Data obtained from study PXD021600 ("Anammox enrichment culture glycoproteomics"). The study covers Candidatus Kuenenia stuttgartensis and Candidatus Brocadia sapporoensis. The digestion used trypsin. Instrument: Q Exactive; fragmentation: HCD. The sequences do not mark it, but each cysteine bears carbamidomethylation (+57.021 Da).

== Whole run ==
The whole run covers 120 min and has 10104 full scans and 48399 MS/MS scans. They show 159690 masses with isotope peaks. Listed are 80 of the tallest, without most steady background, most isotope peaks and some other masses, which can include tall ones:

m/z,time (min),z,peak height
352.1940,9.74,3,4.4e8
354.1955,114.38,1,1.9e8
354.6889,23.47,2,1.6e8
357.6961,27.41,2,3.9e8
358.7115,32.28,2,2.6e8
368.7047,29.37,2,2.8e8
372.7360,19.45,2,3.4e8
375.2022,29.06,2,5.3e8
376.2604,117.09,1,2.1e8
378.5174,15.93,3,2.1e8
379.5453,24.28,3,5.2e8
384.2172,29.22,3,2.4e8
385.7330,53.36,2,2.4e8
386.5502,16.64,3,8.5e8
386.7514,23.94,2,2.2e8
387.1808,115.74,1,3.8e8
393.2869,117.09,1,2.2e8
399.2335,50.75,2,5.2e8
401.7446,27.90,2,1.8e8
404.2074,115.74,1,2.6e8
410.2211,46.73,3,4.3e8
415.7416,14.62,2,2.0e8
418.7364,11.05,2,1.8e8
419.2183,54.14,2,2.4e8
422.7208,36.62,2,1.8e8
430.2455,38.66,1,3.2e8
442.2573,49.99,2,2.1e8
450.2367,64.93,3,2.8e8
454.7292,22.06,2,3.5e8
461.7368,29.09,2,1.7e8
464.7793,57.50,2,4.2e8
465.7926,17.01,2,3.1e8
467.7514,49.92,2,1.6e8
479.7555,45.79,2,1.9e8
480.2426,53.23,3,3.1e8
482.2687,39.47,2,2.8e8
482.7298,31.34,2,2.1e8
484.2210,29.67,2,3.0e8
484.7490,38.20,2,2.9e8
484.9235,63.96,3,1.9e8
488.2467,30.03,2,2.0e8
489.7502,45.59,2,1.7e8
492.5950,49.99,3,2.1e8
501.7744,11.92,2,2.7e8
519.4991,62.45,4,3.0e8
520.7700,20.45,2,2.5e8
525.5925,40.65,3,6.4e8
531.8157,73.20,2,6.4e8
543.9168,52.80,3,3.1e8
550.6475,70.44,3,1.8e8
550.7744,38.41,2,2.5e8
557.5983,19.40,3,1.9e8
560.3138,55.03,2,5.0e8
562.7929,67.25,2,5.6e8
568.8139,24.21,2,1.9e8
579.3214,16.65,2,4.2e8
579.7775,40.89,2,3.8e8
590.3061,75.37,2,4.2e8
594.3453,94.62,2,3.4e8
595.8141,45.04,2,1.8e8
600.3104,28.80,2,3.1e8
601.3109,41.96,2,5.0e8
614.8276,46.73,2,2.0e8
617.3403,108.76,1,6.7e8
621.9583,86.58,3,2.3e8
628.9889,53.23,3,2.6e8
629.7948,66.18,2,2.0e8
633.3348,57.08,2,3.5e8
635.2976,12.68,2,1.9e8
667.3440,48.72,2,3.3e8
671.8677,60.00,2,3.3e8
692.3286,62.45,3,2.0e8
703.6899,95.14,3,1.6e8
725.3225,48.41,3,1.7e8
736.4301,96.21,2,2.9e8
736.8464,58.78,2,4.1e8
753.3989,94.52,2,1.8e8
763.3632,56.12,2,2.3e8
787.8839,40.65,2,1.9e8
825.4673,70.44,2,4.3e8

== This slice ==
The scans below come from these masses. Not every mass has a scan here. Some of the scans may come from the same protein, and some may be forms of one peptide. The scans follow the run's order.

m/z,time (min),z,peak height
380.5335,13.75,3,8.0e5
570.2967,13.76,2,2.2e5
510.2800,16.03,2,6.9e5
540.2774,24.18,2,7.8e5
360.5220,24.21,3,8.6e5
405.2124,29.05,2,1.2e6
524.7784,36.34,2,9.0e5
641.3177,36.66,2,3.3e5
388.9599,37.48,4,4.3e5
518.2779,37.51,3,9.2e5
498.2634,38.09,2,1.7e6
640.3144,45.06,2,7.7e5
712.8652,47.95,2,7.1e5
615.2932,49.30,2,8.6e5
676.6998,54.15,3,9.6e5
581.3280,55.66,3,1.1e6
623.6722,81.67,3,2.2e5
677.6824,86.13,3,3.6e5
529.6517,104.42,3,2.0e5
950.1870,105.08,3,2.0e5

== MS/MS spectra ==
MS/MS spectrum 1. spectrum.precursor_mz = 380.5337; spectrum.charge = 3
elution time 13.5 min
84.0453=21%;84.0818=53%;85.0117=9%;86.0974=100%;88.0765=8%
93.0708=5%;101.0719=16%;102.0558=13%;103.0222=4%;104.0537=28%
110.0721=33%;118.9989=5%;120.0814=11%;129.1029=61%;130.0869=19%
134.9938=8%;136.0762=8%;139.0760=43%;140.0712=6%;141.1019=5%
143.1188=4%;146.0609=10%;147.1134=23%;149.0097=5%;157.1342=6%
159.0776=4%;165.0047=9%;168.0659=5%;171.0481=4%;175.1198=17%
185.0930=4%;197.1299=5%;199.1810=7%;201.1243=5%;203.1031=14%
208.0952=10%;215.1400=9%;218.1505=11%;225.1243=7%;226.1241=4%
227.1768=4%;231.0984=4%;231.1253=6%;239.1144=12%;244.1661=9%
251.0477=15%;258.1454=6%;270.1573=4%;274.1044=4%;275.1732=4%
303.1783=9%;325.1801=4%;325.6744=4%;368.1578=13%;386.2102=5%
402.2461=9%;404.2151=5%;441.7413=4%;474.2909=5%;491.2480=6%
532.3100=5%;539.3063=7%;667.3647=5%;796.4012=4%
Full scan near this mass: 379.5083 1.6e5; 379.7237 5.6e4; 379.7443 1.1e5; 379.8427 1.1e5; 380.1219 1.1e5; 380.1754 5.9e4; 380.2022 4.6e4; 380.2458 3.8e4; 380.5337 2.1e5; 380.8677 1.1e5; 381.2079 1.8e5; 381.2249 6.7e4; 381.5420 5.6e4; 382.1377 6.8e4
Peptide matches: {"TELEQHVQR": 0.99}
From: Putative membrane protein (KsCSTR_37710, A0A2C9CJ30, Kuenenia stuttgartiensis)
Fragment assignments: 84.0453 -> imm E-H2O, 86.0974 -> imm L/I, 101.0719 -> imm Q, 102.0558 -> imm E, 110.0721 -> imm H, 175.1198 -> y1+, 203.1031 -> a2+, 231.0984 -> b2+, 270.1573 -> y4++, 303.1783 -> y2+, 325.6744 -> y5-NH3++, 402.2461 -> y3+, 539.3063 -> y4+, 667.3647 -> y5+, 796.4012 -> y6+

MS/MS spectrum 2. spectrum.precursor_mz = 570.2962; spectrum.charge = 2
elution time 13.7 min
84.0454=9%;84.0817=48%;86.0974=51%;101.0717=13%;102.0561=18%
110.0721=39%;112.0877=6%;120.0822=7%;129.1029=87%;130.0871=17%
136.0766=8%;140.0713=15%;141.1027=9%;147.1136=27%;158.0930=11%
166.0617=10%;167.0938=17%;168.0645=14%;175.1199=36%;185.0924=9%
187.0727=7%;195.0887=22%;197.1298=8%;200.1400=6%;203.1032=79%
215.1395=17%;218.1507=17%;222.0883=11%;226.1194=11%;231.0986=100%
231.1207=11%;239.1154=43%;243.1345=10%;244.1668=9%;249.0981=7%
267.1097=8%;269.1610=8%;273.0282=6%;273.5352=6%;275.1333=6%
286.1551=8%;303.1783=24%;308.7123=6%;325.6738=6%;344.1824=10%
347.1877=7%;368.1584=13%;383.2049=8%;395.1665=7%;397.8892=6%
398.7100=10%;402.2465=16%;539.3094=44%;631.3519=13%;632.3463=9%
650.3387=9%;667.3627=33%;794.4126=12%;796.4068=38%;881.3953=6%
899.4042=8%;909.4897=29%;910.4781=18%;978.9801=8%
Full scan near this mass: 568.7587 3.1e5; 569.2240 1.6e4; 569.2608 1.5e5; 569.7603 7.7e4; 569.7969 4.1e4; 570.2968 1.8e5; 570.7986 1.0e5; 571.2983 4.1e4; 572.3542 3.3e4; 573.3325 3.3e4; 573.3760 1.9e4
Same neutral mass as scan 1, in a different charge state and at about the same time. The peaks in common include that scan's b2+, y1+, y2+, y3+, y4+, y5+ and y6+.
Peptide matches: {"TELEQHVQR": 0.99}
From: Putative membrane protein (KsCSTR_37710, A0A2C9CJ30, Kuenenia stuttgartiensis)
Fragment assignments: 84.0454 -> imm E-H2O, 86.0974 -> imm L/I, 101.0717 -> imm Q, 102.0561 -> imm E, 110.0721 -> imm H, 112.0877 -> imm R-NH3, 158.0930 -> y1-NH3+, 175.1199 -> y1+, 203.1032 -> a2+, 215.1395 -> internal EL-CO, 231.0986 -> b2+, 243.1345 -> internal EL, 286.1551 -> y2-NH3+, 303.1783 -> y2+, 325.6738 -> y5-NH3++, 344.1824 -> b3+, 395.1665 -> internal EQH, 398.7100 -> y6++, 402.2465 -> y3+, 539.3094 -> y4+, 650.3387 -> y5-NH3+, 667.3627 -> y5+, 796.4068 -> y6+, 909.4897 -> y7+

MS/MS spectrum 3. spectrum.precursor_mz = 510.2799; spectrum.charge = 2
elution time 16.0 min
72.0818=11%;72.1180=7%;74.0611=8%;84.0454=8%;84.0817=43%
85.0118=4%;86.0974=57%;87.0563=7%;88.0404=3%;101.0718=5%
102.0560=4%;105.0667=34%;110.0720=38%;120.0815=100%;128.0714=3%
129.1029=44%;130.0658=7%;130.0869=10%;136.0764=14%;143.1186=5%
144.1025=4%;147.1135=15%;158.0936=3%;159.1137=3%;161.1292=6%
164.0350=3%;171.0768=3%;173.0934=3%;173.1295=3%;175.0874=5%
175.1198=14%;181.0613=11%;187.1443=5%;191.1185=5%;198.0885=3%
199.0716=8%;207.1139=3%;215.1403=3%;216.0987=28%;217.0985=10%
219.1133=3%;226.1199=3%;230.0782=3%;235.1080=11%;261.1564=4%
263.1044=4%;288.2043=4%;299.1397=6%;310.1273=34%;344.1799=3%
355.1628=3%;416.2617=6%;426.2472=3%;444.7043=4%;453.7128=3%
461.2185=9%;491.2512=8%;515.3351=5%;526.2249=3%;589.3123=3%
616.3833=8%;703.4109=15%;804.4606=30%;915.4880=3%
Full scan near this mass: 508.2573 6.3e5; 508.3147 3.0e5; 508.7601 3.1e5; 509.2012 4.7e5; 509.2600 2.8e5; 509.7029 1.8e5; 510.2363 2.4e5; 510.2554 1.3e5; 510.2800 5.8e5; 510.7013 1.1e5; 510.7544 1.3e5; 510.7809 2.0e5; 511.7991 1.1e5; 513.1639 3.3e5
Peptide matches: {"SQTSTVQIR": 0.99}
From: Phenylalanine--tRNA ligase alpha subunit (pheS, Q1Q3Z7, Kuenenia stuttgartiensis)
Fragment assignments: 72.0818 -> imm V, 74.0611 -> imm T, 84.0454 -> imm Q-NH3, 86.0974 -> imm L/I, 101.0718 -> imm Q, 158.0936 -> y1-NH3+, 175.1198 -> y1+, 198.0885 -> b2-H2O+, 199.0716 -> b2-NH3+, 216.0987 -> b2+, 288.2043 -> y2+, 299.1397 -> b3-H2O+, 416.2617 -> y3+, 515.3351 -> y4+, 616.3833 -> y5+, 703.4109 -> y6+, 804.4606 -> y7+, 915.4880 -> y8-NH3+

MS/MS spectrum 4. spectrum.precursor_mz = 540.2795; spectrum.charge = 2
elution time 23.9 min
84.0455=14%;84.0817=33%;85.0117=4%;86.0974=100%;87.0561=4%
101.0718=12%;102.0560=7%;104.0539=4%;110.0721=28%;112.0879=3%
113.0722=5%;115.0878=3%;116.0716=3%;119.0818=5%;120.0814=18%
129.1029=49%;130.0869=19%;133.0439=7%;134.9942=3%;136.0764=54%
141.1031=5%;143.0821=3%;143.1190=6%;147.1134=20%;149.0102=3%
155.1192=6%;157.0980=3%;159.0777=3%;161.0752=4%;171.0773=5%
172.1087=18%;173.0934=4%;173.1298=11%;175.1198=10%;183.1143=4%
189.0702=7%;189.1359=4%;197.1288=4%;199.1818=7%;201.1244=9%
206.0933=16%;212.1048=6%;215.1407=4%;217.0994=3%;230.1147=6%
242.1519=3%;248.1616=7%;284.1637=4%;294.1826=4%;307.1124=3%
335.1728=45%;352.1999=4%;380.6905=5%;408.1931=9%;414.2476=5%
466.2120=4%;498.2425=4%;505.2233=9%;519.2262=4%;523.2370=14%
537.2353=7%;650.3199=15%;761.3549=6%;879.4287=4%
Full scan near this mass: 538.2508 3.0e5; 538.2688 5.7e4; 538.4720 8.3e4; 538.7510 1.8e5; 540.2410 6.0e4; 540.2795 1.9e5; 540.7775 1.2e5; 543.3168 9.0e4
Peptide matches: {"LSTQLECTK": 0.90}
From: Putative membrane protein (KsCSTR_37710, A0A2C9CJ30, Kuenenia stuttgartiensis)
Fragment assignments: 84.0455 -> imm E-H2O, 84.0817 -> imm K-NH3, 86.0974 -> imm L/I, 101.0718 -> imm Q, 102.0560 -> imm E, 129.1029 -> y1-H2O+, 130.0869 -> y1-NH3+, 133.0439 -> imm C(cam), 147.1134 -> y1+, 173.1298 -> a2+, 183.1143 -> b2-H2O+, 201.1244 -> b2+, 248.1616 -> y2+, 284.1637 -> b3-H2O+, 380.6905 -> y6-H2O++, 408.1931 -> y3+, 519.2262 -> y4-H2O+, 537.2353 -> y4+, 650.3199 -> y5+, 761.3549 -> y6-NH3+, 879.4287 -> y7+

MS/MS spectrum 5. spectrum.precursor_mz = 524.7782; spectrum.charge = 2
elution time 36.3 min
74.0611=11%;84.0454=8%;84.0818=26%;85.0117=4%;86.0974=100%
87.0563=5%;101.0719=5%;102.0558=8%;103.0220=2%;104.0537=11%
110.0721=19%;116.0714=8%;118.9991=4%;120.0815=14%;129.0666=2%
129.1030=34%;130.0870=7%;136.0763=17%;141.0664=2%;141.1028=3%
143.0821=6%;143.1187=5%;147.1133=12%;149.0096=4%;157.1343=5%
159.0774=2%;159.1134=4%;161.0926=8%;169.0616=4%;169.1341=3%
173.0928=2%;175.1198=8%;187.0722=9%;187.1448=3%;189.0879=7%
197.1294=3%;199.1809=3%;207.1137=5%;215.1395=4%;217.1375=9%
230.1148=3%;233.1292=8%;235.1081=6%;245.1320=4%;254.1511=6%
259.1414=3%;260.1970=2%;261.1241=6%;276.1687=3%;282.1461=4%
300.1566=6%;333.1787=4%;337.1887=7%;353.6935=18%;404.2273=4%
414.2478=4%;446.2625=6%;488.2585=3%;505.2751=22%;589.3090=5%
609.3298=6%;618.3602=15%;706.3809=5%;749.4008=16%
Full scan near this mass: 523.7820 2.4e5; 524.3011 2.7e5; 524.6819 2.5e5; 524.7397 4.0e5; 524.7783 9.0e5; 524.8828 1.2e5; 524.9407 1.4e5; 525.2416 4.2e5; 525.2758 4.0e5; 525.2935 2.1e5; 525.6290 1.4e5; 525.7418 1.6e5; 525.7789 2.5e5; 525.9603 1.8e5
Peptide matches: {"EGIMITQSR(+14.02)": 0.55}
From: Putative membrane protein (KsCSTR_37710, A0A2C9CJ30, Kuenenia stuttgartiensis), if the peptide is right
Fragment assignments: 74.0611 -> imm T, 84.0454 -> imm E-H2O, 86.0974 -> imm L/I, 101.0719 -> imm Q, 102.0558 -> a1+, 104.0537 -> imm M, 159.0774 -> a2+, 169.0616 -> b2-H2O+, 187.0722 -> b2+, 259.1414 -> y2-NH3+, 276.1687 -> y2+, 282.1461 -> b3-H2O+, 300.1566 -> b3+, 404.2273 -> y3+, 505.2751 -> y4+, 618.3602 -> y5+, 749.4008 -> y6+

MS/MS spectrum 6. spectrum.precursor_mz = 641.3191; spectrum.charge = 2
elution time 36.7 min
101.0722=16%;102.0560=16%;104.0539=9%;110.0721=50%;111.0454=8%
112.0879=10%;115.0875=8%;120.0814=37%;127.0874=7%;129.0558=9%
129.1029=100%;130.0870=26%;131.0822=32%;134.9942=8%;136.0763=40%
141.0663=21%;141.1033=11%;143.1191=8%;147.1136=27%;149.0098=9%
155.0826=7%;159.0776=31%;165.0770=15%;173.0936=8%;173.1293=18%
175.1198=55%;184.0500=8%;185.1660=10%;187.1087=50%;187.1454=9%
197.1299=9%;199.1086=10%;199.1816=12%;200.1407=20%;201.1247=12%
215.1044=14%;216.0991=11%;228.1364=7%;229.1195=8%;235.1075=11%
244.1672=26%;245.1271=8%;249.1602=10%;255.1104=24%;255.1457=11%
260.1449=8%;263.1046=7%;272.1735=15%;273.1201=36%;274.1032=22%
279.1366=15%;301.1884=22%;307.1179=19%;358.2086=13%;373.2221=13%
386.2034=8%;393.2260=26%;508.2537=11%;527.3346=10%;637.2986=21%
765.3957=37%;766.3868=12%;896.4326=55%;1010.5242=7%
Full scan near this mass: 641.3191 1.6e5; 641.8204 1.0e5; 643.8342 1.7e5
Peptide matches: {"GTNIMKEDAFR": 0.99}
From: Putative membrane protein (KsCSTR_37710, A0A2C9CJ30, Kuenenia stuttgartiensis)
Fragment assignments: 102.0560 -> imm E, 104.0539 -> imm M, 112.0879 -> imm R-NH3, 120.0814 -> imm F, 131.0822 -> a2+, 141.0663 -> b2-H2O+, 159.0776 -> b2+, 175.1198 -> y1+, 245.1271 -> a3+, 255.1104 -> b3-H2O+, 273.1201 -> b3+, 358.2086 -> a4+, 386.2034 -> b4+, 393.2260 -> y3+, 508.2537 -> y4+, 637.2986 -> y5+, 765.3957 -> y6+, 896.4326 -> y7+

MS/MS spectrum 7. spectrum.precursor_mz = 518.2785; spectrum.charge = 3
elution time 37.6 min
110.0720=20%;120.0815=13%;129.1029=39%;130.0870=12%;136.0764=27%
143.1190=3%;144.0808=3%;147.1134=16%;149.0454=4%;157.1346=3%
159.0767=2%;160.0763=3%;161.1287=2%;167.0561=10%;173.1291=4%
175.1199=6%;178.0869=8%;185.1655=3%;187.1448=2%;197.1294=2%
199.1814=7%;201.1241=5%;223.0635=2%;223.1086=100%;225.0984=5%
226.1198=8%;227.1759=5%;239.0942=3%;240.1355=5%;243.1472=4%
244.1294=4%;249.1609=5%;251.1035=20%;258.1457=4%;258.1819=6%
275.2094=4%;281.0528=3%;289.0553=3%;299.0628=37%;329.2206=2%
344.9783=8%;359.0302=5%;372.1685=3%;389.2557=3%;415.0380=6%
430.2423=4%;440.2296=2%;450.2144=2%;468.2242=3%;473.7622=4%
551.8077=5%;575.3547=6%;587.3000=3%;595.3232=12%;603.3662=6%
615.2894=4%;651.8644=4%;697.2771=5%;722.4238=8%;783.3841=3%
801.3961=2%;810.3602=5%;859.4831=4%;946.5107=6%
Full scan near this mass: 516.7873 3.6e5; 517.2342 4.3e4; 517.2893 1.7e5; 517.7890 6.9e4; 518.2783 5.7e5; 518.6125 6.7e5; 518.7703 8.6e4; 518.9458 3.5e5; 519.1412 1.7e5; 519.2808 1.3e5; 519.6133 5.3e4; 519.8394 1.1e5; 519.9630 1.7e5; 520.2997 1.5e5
Peptide matches: {"SYISGVSHFSVNKK": 0.99}
From: Putative membrane protein (KsCSTR_37710, A0A2C9CJ30, Kuenenia stuttgartiensis)
Fragment assignments: 110.0720 -> imm H, 120.0815 -> imm F, 129.1029 -> y1-H2O+, 130.0870 -> y1-NH3+, 136.0764 -> imm Y, 147.1134 -> y1+, 173.1291 -> internal IS-CO, 201.1241 -> internal IS, 223.1086 -> a2+, 225.0984 -> internal SH, 226.1198 -> internal SGV-H2O, 240.1355 -> internal ISG-H2O, 243.1472 -> internal NK, 244.1294 -> internal SGV, 251.1035 -> b2+, 258.1457 -> internal ISG, 258.1819 -> y2-NH3+, 275.2094 -> y2+, 372.1685 -> internal SHF, 389.2557 -> y3+, 430.2423 -> y7++, 473.7622 -> y8++, 551.8077 -> y10++, 575.3547 -> y5+, 595.3232 -> y11++, 651.8644 -> y12++, 722.4238 -> y6+, 859.4831 -> y7+, 946.5107 -> y8+

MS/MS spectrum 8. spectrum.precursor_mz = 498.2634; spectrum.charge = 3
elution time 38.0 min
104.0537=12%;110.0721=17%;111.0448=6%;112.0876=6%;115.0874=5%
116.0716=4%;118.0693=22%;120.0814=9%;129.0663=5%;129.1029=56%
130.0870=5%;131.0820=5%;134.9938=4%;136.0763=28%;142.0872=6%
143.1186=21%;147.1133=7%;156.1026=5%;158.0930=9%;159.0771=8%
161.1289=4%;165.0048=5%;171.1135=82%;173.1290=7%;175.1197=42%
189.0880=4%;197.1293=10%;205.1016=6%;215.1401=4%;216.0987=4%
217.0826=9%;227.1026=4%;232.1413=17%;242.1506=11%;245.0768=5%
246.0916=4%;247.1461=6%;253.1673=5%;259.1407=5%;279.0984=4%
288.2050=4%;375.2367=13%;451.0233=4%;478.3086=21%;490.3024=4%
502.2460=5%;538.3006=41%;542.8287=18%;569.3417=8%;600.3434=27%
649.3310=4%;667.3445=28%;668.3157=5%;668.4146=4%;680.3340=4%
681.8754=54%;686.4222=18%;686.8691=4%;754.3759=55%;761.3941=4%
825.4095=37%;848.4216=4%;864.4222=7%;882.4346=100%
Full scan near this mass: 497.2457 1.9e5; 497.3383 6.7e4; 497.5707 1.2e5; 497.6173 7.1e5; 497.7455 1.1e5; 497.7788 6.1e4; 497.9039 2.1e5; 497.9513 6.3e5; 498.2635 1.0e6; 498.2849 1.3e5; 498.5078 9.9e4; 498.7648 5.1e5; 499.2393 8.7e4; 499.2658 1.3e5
Peptide matches: no reliable match

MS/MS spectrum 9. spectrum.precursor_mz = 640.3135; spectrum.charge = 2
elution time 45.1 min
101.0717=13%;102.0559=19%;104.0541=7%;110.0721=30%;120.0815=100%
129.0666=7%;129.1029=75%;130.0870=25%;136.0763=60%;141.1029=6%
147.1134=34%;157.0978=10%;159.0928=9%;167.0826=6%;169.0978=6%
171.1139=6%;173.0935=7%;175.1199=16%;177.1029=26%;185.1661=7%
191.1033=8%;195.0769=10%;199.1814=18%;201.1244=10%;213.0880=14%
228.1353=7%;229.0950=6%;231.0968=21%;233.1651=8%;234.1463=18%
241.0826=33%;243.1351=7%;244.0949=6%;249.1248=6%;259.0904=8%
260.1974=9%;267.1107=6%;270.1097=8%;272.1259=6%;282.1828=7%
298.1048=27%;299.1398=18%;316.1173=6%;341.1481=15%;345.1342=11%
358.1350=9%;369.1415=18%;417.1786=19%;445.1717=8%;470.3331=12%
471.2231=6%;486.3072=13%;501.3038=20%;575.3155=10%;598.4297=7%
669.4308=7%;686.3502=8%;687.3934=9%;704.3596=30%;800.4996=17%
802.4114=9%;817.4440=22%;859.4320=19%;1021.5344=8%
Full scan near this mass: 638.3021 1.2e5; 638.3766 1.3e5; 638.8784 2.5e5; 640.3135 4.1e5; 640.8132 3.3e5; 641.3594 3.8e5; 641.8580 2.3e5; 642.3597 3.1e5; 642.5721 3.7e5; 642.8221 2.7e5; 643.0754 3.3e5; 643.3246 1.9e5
Peptide matches: {"EEGFIENNISK": 0.99}
From: Putative membrane protein (KsCSTR_37710, A0A2C9CJ30, Kuenenia stuttgartiensis)
Fragment assignments: 102.0559 -> a1+, 120.0815 -> imm F, 129.1029 -> y1-H2O+, 130.0870 -> y1-NH3+, 147.1134 -> y1+, 231.0968 -> a2+, 234.1463 -> y2+, 241.0826 -> b2-H2O+, 259.0904 -> b2+, 298.1048 -> b3-H2O+, 316.1173 -> b3+, 358.1350 -> internal ENN, 445.1717 -> b4-H2O+, 471.2231 -> internal IENN, 575.3155 -> y5+, 686.3502 -> y6-H2O+, 704.3596 -> y6+, 817.4440 -> y7+, 1021.5344 -> y9+

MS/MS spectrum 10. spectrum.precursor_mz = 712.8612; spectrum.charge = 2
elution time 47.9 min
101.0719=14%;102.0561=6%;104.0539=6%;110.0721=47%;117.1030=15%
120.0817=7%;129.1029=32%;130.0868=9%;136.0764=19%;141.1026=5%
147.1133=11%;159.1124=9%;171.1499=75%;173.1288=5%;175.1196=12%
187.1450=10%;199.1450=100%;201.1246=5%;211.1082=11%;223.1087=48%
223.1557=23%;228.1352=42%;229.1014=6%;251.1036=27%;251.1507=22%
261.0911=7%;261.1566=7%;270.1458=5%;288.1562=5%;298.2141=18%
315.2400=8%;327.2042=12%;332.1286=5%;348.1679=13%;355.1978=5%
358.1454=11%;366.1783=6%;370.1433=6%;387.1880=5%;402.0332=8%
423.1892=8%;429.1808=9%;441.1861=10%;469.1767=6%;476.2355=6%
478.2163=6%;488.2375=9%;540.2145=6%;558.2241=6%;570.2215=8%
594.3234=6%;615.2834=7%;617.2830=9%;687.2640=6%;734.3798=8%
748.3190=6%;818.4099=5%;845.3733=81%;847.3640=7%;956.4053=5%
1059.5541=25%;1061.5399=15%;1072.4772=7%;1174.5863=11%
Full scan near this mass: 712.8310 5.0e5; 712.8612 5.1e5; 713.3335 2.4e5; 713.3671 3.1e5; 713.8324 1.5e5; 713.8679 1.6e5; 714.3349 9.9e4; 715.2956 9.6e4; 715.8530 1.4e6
Relative to scan 7, this peptide measures about 128.11 Da lighter. Shared peaks include scan 7's b2+ and y1+. Moved by the same mass: scan 7's y3+ to 261.1566 (y2+ here), y6+ to 594.3234 (y5+ here), y8+ to 818.4099 (y7+ here).
Peptide matches: {"SYISGVSHFSVNK": 0.65}
From: Putative membrane protein (KsCSTR_37710, A0A2C9CJ30, Kuenenia stuttgartiensis), if the peptide is right
Fragment assignments: 110.0721 -> imm H, 120.0817 -> imm F, 129.1029 -> y1-H2O+, 130.0868 -> y1-NH3+, 136.0764 -> imm Y, 147.1133 -> y1+, 223.1087 -> a2+, 251.1036 -> b2+, 261.1566 -> y2+, 594.3234 -> y5+, 818.4099 -> y7+, 1061.5399 -> y10+

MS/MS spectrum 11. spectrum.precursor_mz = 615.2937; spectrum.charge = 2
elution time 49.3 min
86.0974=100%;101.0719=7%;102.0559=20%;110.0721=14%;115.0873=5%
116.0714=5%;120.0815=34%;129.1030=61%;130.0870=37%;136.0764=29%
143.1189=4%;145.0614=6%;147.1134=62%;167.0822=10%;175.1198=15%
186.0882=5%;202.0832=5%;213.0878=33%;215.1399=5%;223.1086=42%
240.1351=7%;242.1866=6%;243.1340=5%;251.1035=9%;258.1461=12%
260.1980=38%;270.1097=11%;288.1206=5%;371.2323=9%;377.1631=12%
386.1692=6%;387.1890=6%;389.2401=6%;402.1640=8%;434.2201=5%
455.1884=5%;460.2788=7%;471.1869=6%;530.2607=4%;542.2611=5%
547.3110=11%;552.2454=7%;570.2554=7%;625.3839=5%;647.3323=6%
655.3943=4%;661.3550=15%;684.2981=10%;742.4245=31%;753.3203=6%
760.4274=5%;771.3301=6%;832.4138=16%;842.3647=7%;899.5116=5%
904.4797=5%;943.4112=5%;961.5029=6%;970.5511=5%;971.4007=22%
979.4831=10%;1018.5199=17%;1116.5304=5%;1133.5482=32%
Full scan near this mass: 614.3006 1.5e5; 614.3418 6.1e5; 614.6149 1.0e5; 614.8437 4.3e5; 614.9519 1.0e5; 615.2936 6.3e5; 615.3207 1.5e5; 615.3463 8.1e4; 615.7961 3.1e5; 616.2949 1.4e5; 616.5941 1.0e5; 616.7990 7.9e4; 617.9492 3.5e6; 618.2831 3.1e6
Peptide matches: {"SYFGQNVQMR": 0.99}
From: Phenylalanine--tRNA ligase alpha subunit (pheS, Q1Q3Z7, Kuenenia stuttgartiensis)
Fragment assignments: 101.0719 -> imm Q, 120.0815 -> imm F, 136.0764 -> imm Y, 175.1198 -> y1+, 223.1086 -> a2+, 251.1035 -> b2+, 434.2201 -> y3+, 647.3323 -> y5+, 832.4138 -> y7+, 979.4831 -> y8+

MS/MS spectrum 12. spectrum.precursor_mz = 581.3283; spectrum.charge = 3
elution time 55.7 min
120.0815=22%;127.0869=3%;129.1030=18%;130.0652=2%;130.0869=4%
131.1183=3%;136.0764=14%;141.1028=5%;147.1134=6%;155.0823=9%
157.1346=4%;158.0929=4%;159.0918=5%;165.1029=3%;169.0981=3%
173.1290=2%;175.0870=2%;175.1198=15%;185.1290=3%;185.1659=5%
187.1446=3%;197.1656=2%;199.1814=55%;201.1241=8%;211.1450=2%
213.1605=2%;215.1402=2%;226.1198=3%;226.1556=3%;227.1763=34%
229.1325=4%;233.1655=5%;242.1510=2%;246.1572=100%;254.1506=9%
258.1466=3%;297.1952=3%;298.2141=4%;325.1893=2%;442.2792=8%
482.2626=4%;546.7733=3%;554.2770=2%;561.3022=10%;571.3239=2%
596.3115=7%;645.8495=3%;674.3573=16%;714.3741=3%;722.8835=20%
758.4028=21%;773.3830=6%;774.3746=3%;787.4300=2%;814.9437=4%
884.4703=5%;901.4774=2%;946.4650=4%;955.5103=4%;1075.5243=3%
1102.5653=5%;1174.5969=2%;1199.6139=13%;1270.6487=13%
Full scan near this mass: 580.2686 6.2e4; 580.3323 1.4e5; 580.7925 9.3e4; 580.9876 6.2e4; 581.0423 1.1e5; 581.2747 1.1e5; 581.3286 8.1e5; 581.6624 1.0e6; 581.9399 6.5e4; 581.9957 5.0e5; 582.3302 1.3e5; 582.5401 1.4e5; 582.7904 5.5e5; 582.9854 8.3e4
Peptide matches: {"IIAPGVVYRPDTVDAR": 0.99}
From: Phenylalanine--tRNA ligase alpha subunit (pheS, Q1Q3Z7, Kuenenia stuttgartiensis)
Fragment assignments: 127.0869 -> internal PG-CO, 136.0764 -> imm Y, 141.1028 -> internal AP-CO, 155.0823 -> internal PG, 157.1346 -> internal IA-CO, 158.0929 -> y1-NH3+, 169.0981 -> internal AP, 173.1290 -> internal TV-CO, 175.1198 -> y1+, 185.1290 -> internal IA, 199.1814 -> a2+, 201.1241 -> internal TV, 226.1198 -> internal APG, 227.1763 -> b2+, 229.1325 -> y2-NH3+, 246.1572 -> y2+, 254.1506 -> internal PGV, 298.2141 -> b3+, 325.1893 -> internal APGV, 546.7733 -> y9++, 561.3022 -> y5+, 596.3115 -> y10++, 645.8495 -> y11++, 674.3573 -> y12++, 714.3741 -> y13-NH3++, 722.8835 -> y13++, 758.4028 -> y14++, 773.3830 -> y7+, 814.9437 -> y15++, 1075.5243 -> y9-NH3+, 1174.5969 -> y10-NH3+

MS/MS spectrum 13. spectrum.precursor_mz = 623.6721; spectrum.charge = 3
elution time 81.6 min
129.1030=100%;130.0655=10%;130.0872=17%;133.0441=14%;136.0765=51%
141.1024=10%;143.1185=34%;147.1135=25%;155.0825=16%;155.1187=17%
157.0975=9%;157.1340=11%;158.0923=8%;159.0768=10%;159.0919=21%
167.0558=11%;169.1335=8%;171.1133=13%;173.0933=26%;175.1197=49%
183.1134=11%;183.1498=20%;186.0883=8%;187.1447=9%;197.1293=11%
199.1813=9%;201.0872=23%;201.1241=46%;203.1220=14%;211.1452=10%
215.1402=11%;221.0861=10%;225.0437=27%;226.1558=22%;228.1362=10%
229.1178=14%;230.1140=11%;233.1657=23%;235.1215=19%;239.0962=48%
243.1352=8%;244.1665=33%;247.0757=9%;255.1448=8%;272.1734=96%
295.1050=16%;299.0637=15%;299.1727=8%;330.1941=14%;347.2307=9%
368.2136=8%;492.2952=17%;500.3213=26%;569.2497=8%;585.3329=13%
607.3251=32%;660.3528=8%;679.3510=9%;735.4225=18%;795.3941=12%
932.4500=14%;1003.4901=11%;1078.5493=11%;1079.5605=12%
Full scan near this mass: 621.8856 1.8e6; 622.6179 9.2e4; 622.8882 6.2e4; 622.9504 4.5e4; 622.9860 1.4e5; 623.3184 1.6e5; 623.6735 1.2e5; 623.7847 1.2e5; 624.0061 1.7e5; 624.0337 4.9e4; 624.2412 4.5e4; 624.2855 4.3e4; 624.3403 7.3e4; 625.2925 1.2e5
Peptide matches: {"HPITQTIDDIKDVFAR": 0.90}
From: Phenylalanine--tRNA ligase alpha subunit (pheS, Q1Q3Z7, Kuenenia stuttgartiensis)
Fragment assignments: 158.0923 -> y1-NH3+, 175.1197 -> y1+, 235.1215 -> b2+, 330.1941 -> b3-H2O+, 368.2136 -> y6++, 492.2952 -> y4+, 607.3251 -> y5+, 660.3528 -> b6-H2O+, 735.4225 -> y6+, 1003.4901 -> b9-H2O+, 1078.5493 -> y9+, 1079.5605 -> y9+ 13C

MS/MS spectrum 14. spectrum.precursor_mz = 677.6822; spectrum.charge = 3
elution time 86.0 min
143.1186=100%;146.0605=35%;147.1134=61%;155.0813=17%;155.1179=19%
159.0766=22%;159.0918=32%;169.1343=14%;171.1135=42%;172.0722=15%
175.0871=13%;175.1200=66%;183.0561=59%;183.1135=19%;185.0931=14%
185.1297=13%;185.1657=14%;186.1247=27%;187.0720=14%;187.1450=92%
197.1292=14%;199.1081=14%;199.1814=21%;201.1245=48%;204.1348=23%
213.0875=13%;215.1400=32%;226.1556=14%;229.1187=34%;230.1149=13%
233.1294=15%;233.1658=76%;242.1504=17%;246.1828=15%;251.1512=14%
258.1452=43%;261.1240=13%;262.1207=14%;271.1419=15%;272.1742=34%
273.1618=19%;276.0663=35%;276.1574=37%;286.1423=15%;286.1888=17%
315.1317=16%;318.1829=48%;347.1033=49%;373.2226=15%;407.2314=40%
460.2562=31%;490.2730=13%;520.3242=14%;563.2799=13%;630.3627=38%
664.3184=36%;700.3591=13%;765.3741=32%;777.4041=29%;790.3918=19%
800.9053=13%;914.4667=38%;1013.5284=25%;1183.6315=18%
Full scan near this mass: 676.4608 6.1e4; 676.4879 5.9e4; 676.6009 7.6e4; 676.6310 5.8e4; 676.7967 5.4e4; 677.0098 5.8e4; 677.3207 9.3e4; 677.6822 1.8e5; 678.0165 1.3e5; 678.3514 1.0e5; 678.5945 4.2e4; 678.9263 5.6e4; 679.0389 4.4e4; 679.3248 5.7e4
Peptide matches: {"GIFICDAAGIVHITTADEK": 0.99}
From: Putative membrane protein (KsCSTR_37710, A0A2C9CJ30, Kuenenia stuttgartiensis)
Fragment assignments: 143.1186 -> a2+, 147.1134 -> y1+, 171.1135 -> b2+, 242.1504 -> internal AGI, 258.1452 -> y2-H2O+, 276.1574 -> y2+, 315.1317 -> internal DAAG, 318.1829 -> b3+, 347.1033 -> internal CDA, 664.3184 -> y6+, 777.4041 -> y7+, 914.4667 -> y8+, 1013.5284 -> y9+, 1183.6315 -> y11+

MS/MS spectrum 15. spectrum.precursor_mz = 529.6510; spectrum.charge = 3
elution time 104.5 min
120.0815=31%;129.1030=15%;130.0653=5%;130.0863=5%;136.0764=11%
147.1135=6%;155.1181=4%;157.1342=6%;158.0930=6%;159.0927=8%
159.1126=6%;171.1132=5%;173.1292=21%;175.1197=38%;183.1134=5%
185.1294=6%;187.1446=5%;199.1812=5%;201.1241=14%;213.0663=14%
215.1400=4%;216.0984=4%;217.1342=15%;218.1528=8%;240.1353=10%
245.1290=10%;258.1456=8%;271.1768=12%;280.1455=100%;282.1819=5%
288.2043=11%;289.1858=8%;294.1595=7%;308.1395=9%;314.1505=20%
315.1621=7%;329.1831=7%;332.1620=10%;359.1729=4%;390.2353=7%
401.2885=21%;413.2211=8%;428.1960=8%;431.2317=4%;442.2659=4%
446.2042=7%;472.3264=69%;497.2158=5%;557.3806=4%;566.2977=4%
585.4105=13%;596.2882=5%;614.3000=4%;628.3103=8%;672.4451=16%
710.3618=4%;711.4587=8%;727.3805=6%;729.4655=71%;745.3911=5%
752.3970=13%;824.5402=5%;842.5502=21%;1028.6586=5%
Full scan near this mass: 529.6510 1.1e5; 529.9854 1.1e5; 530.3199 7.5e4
Peptide matches: {"ISNPFSVLGSIAILR": 0.99}
From: Putative membrane protein (KsCSTR_37710, A0A2C9CJ30, Kuenenia stuttgartiensis)
Fragment assignments: 120.0815 -> imm F, 157.1342 -> internal IA-CO, 158.0930 -> y1-NH3+, 171.1132 -> internal LG, 173.1292 -> a2+, 175.1197 -> y1+, 183.1134 -> b2-H2O+, 185.1294 -> internal IA, 201.1241 -> b2+, 217.1342 -> internal PF-CO, 240.1353 -> internal LGS-H2O, 245.1290 -> internal PF, 258.1456 -> internal LGS, 271.1768 -> y2-NH3+, 288.2043 -> y2+, 314.1505 -> internal PFS-H2O, 329.1831 -> internal GSIA, 332.1620 -> internal PFS, 359.1729 -> internal NPF, 401.2885 -> y3+, 431.2317 -> internal PFSV, 446.2042 -> internal SNPF, 472.3264 -> y4+, 585.4105 -> y5+, 628.3103 -> b6-H2O+, 672.4451 -> y6+, 711.4587 -> y7-H2O+, 727.3805 -> b7-H2O+, 729.4655 -> y7+, 745.3911 -> b7+, 824.5402 -> y8-H2O+, 842.5502 -> y8+, 1028.6586 -> y10+

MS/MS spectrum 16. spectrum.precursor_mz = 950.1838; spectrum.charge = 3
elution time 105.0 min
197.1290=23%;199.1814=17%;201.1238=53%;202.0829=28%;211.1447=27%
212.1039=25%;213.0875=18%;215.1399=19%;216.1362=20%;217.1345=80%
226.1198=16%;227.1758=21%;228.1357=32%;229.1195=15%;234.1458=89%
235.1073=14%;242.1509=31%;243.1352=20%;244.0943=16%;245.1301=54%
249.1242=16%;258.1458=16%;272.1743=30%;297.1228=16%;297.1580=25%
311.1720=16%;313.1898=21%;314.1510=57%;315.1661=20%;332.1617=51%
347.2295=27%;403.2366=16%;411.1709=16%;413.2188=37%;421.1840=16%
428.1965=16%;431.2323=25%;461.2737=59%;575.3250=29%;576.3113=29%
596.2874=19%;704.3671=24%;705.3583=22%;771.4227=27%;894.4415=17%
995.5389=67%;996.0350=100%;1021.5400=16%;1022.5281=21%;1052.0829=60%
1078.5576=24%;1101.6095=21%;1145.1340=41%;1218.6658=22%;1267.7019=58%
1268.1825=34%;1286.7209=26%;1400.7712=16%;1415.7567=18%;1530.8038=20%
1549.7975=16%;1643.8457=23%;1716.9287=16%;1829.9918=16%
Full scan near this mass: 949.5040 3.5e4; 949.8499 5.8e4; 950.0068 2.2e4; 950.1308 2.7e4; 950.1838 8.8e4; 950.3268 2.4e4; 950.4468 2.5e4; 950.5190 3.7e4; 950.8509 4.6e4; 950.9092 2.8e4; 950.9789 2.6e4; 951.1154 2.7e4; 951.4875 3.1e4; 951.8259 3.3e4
Peptide matches: {"ISNPFSVLGSIAILREEGFIENNISK with an M+1 precursor": 0.99}
From: Putative membrane protein (KsCSTR_37710, A0A2C9CJ30, Kuenenia stuttgartiensis)
Fragment assignments: 201.1238 -> b2+, 216.1362 -> y2-H2O+, 234.1458 -> y2+, 258.1458 -> internal LGS, 297.1580 -> b3-H2O+, 314.1510 -> internal PFS-H2O, 315.1661 -> b3+, 332.1617 -> internal PFS, 347.2295 -> y3+, 431.2323 -> internal PFSV, 461.2737 -> y4+, 575.3250 -> y5+, 704.3671 -> y6+, 995.5389 -> y18++, 996.0350 -> y18++ 13C, 1021.5400 -> y9+, 1052.0829 -> y19++, 1101.6095 -> y20++, 1145.1340 -> y21++, 1218.6658 -> y22++, 1530.8038 -> y13-H2O+

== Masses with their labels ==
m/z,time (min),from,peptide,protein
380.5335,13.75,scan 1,TELEQHVQR,Putative membrane protein (A0A2C9CJ30)
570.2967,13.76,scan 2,TELEQHVQR,Putative membrane protein (A0A2C9CJ30)
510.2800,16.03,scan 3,SQTSTVQIR,pheS
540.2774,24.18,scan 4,LSTQLECTK,Putative membrane protein (A0A2C9CJ30)
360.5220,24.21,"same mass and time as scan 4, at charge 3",LSTQLECTK,Putative membrane protein (A0A2C9CJ30)
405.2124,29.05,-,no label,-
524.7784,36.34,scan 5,EGIMITQSR(+14.02) (uncertain),"Putative membrane protein (A0A2C9CJ30), if the peptide is right"
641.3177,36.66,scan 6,GTNIMKEDAFR,Putative membrane protein (A0A2C9CJ30)
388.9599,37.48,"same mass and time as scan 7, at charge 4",SYISGVSHFSVNKK,Putative membrane protein (A0A2C9CJ30)
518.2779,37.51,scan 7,SYISGVSHFSVNKK,Putative membrane protein (A0A2C9CJ30)
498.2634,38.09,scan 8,no label,-
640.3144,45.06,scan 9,EEGFIENNISK,Putative membrane protein (A0A2C9CJ30)
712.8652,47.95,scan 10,SYISGVSHFSVNK (uncertain),"Putative membrane protein (A0A2C9CJ30), if the peptide is right"
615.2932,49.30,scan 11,SYFGQNVQMR,pheS
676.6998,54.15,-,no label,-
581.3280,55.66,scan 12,IIAPGVVYRPDTVDAR,pheS
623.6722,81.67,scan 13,HPITQTIDDIKDVFAR,pheS
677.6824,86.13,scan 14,GIFICDAAGIVHITTADEK,Putative membrane protein (A0A2C9CJ30)
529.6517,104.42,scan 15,ISNPFSVLGSIAILR,Putative membrane protein (A0A2C9CJ30)
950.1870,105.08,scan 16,ISNPFSVLGSIAILREEGFIENNISK with an M+1 precursor,Putative membrane protein (A0A2C9CJ30)

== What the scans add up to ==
- Scans 1, 2, 4, 6, 7, 9, 14, 15 and 16: 8 peptides of Putative membrane protein (KsCSTR_37710, A0A2C9CJ30, Kuenenia stuttgartiensis). These scans cover residues 37-45, 103-111, 118-136, 140-150, 161-174 and 399-424 of its 454 residues. Scans 5 and 10 may belong here too.
- Scans 3, 11, 12 and 13: 4 peptides of Phenylalanine--tRNA ligase alpha subunit (pheS, Q1Q3Z7, Kuenenia stuttgartiensis). These scans cover residues 122-137, 183-191, 202-217 and 249-258 of its 353 residues.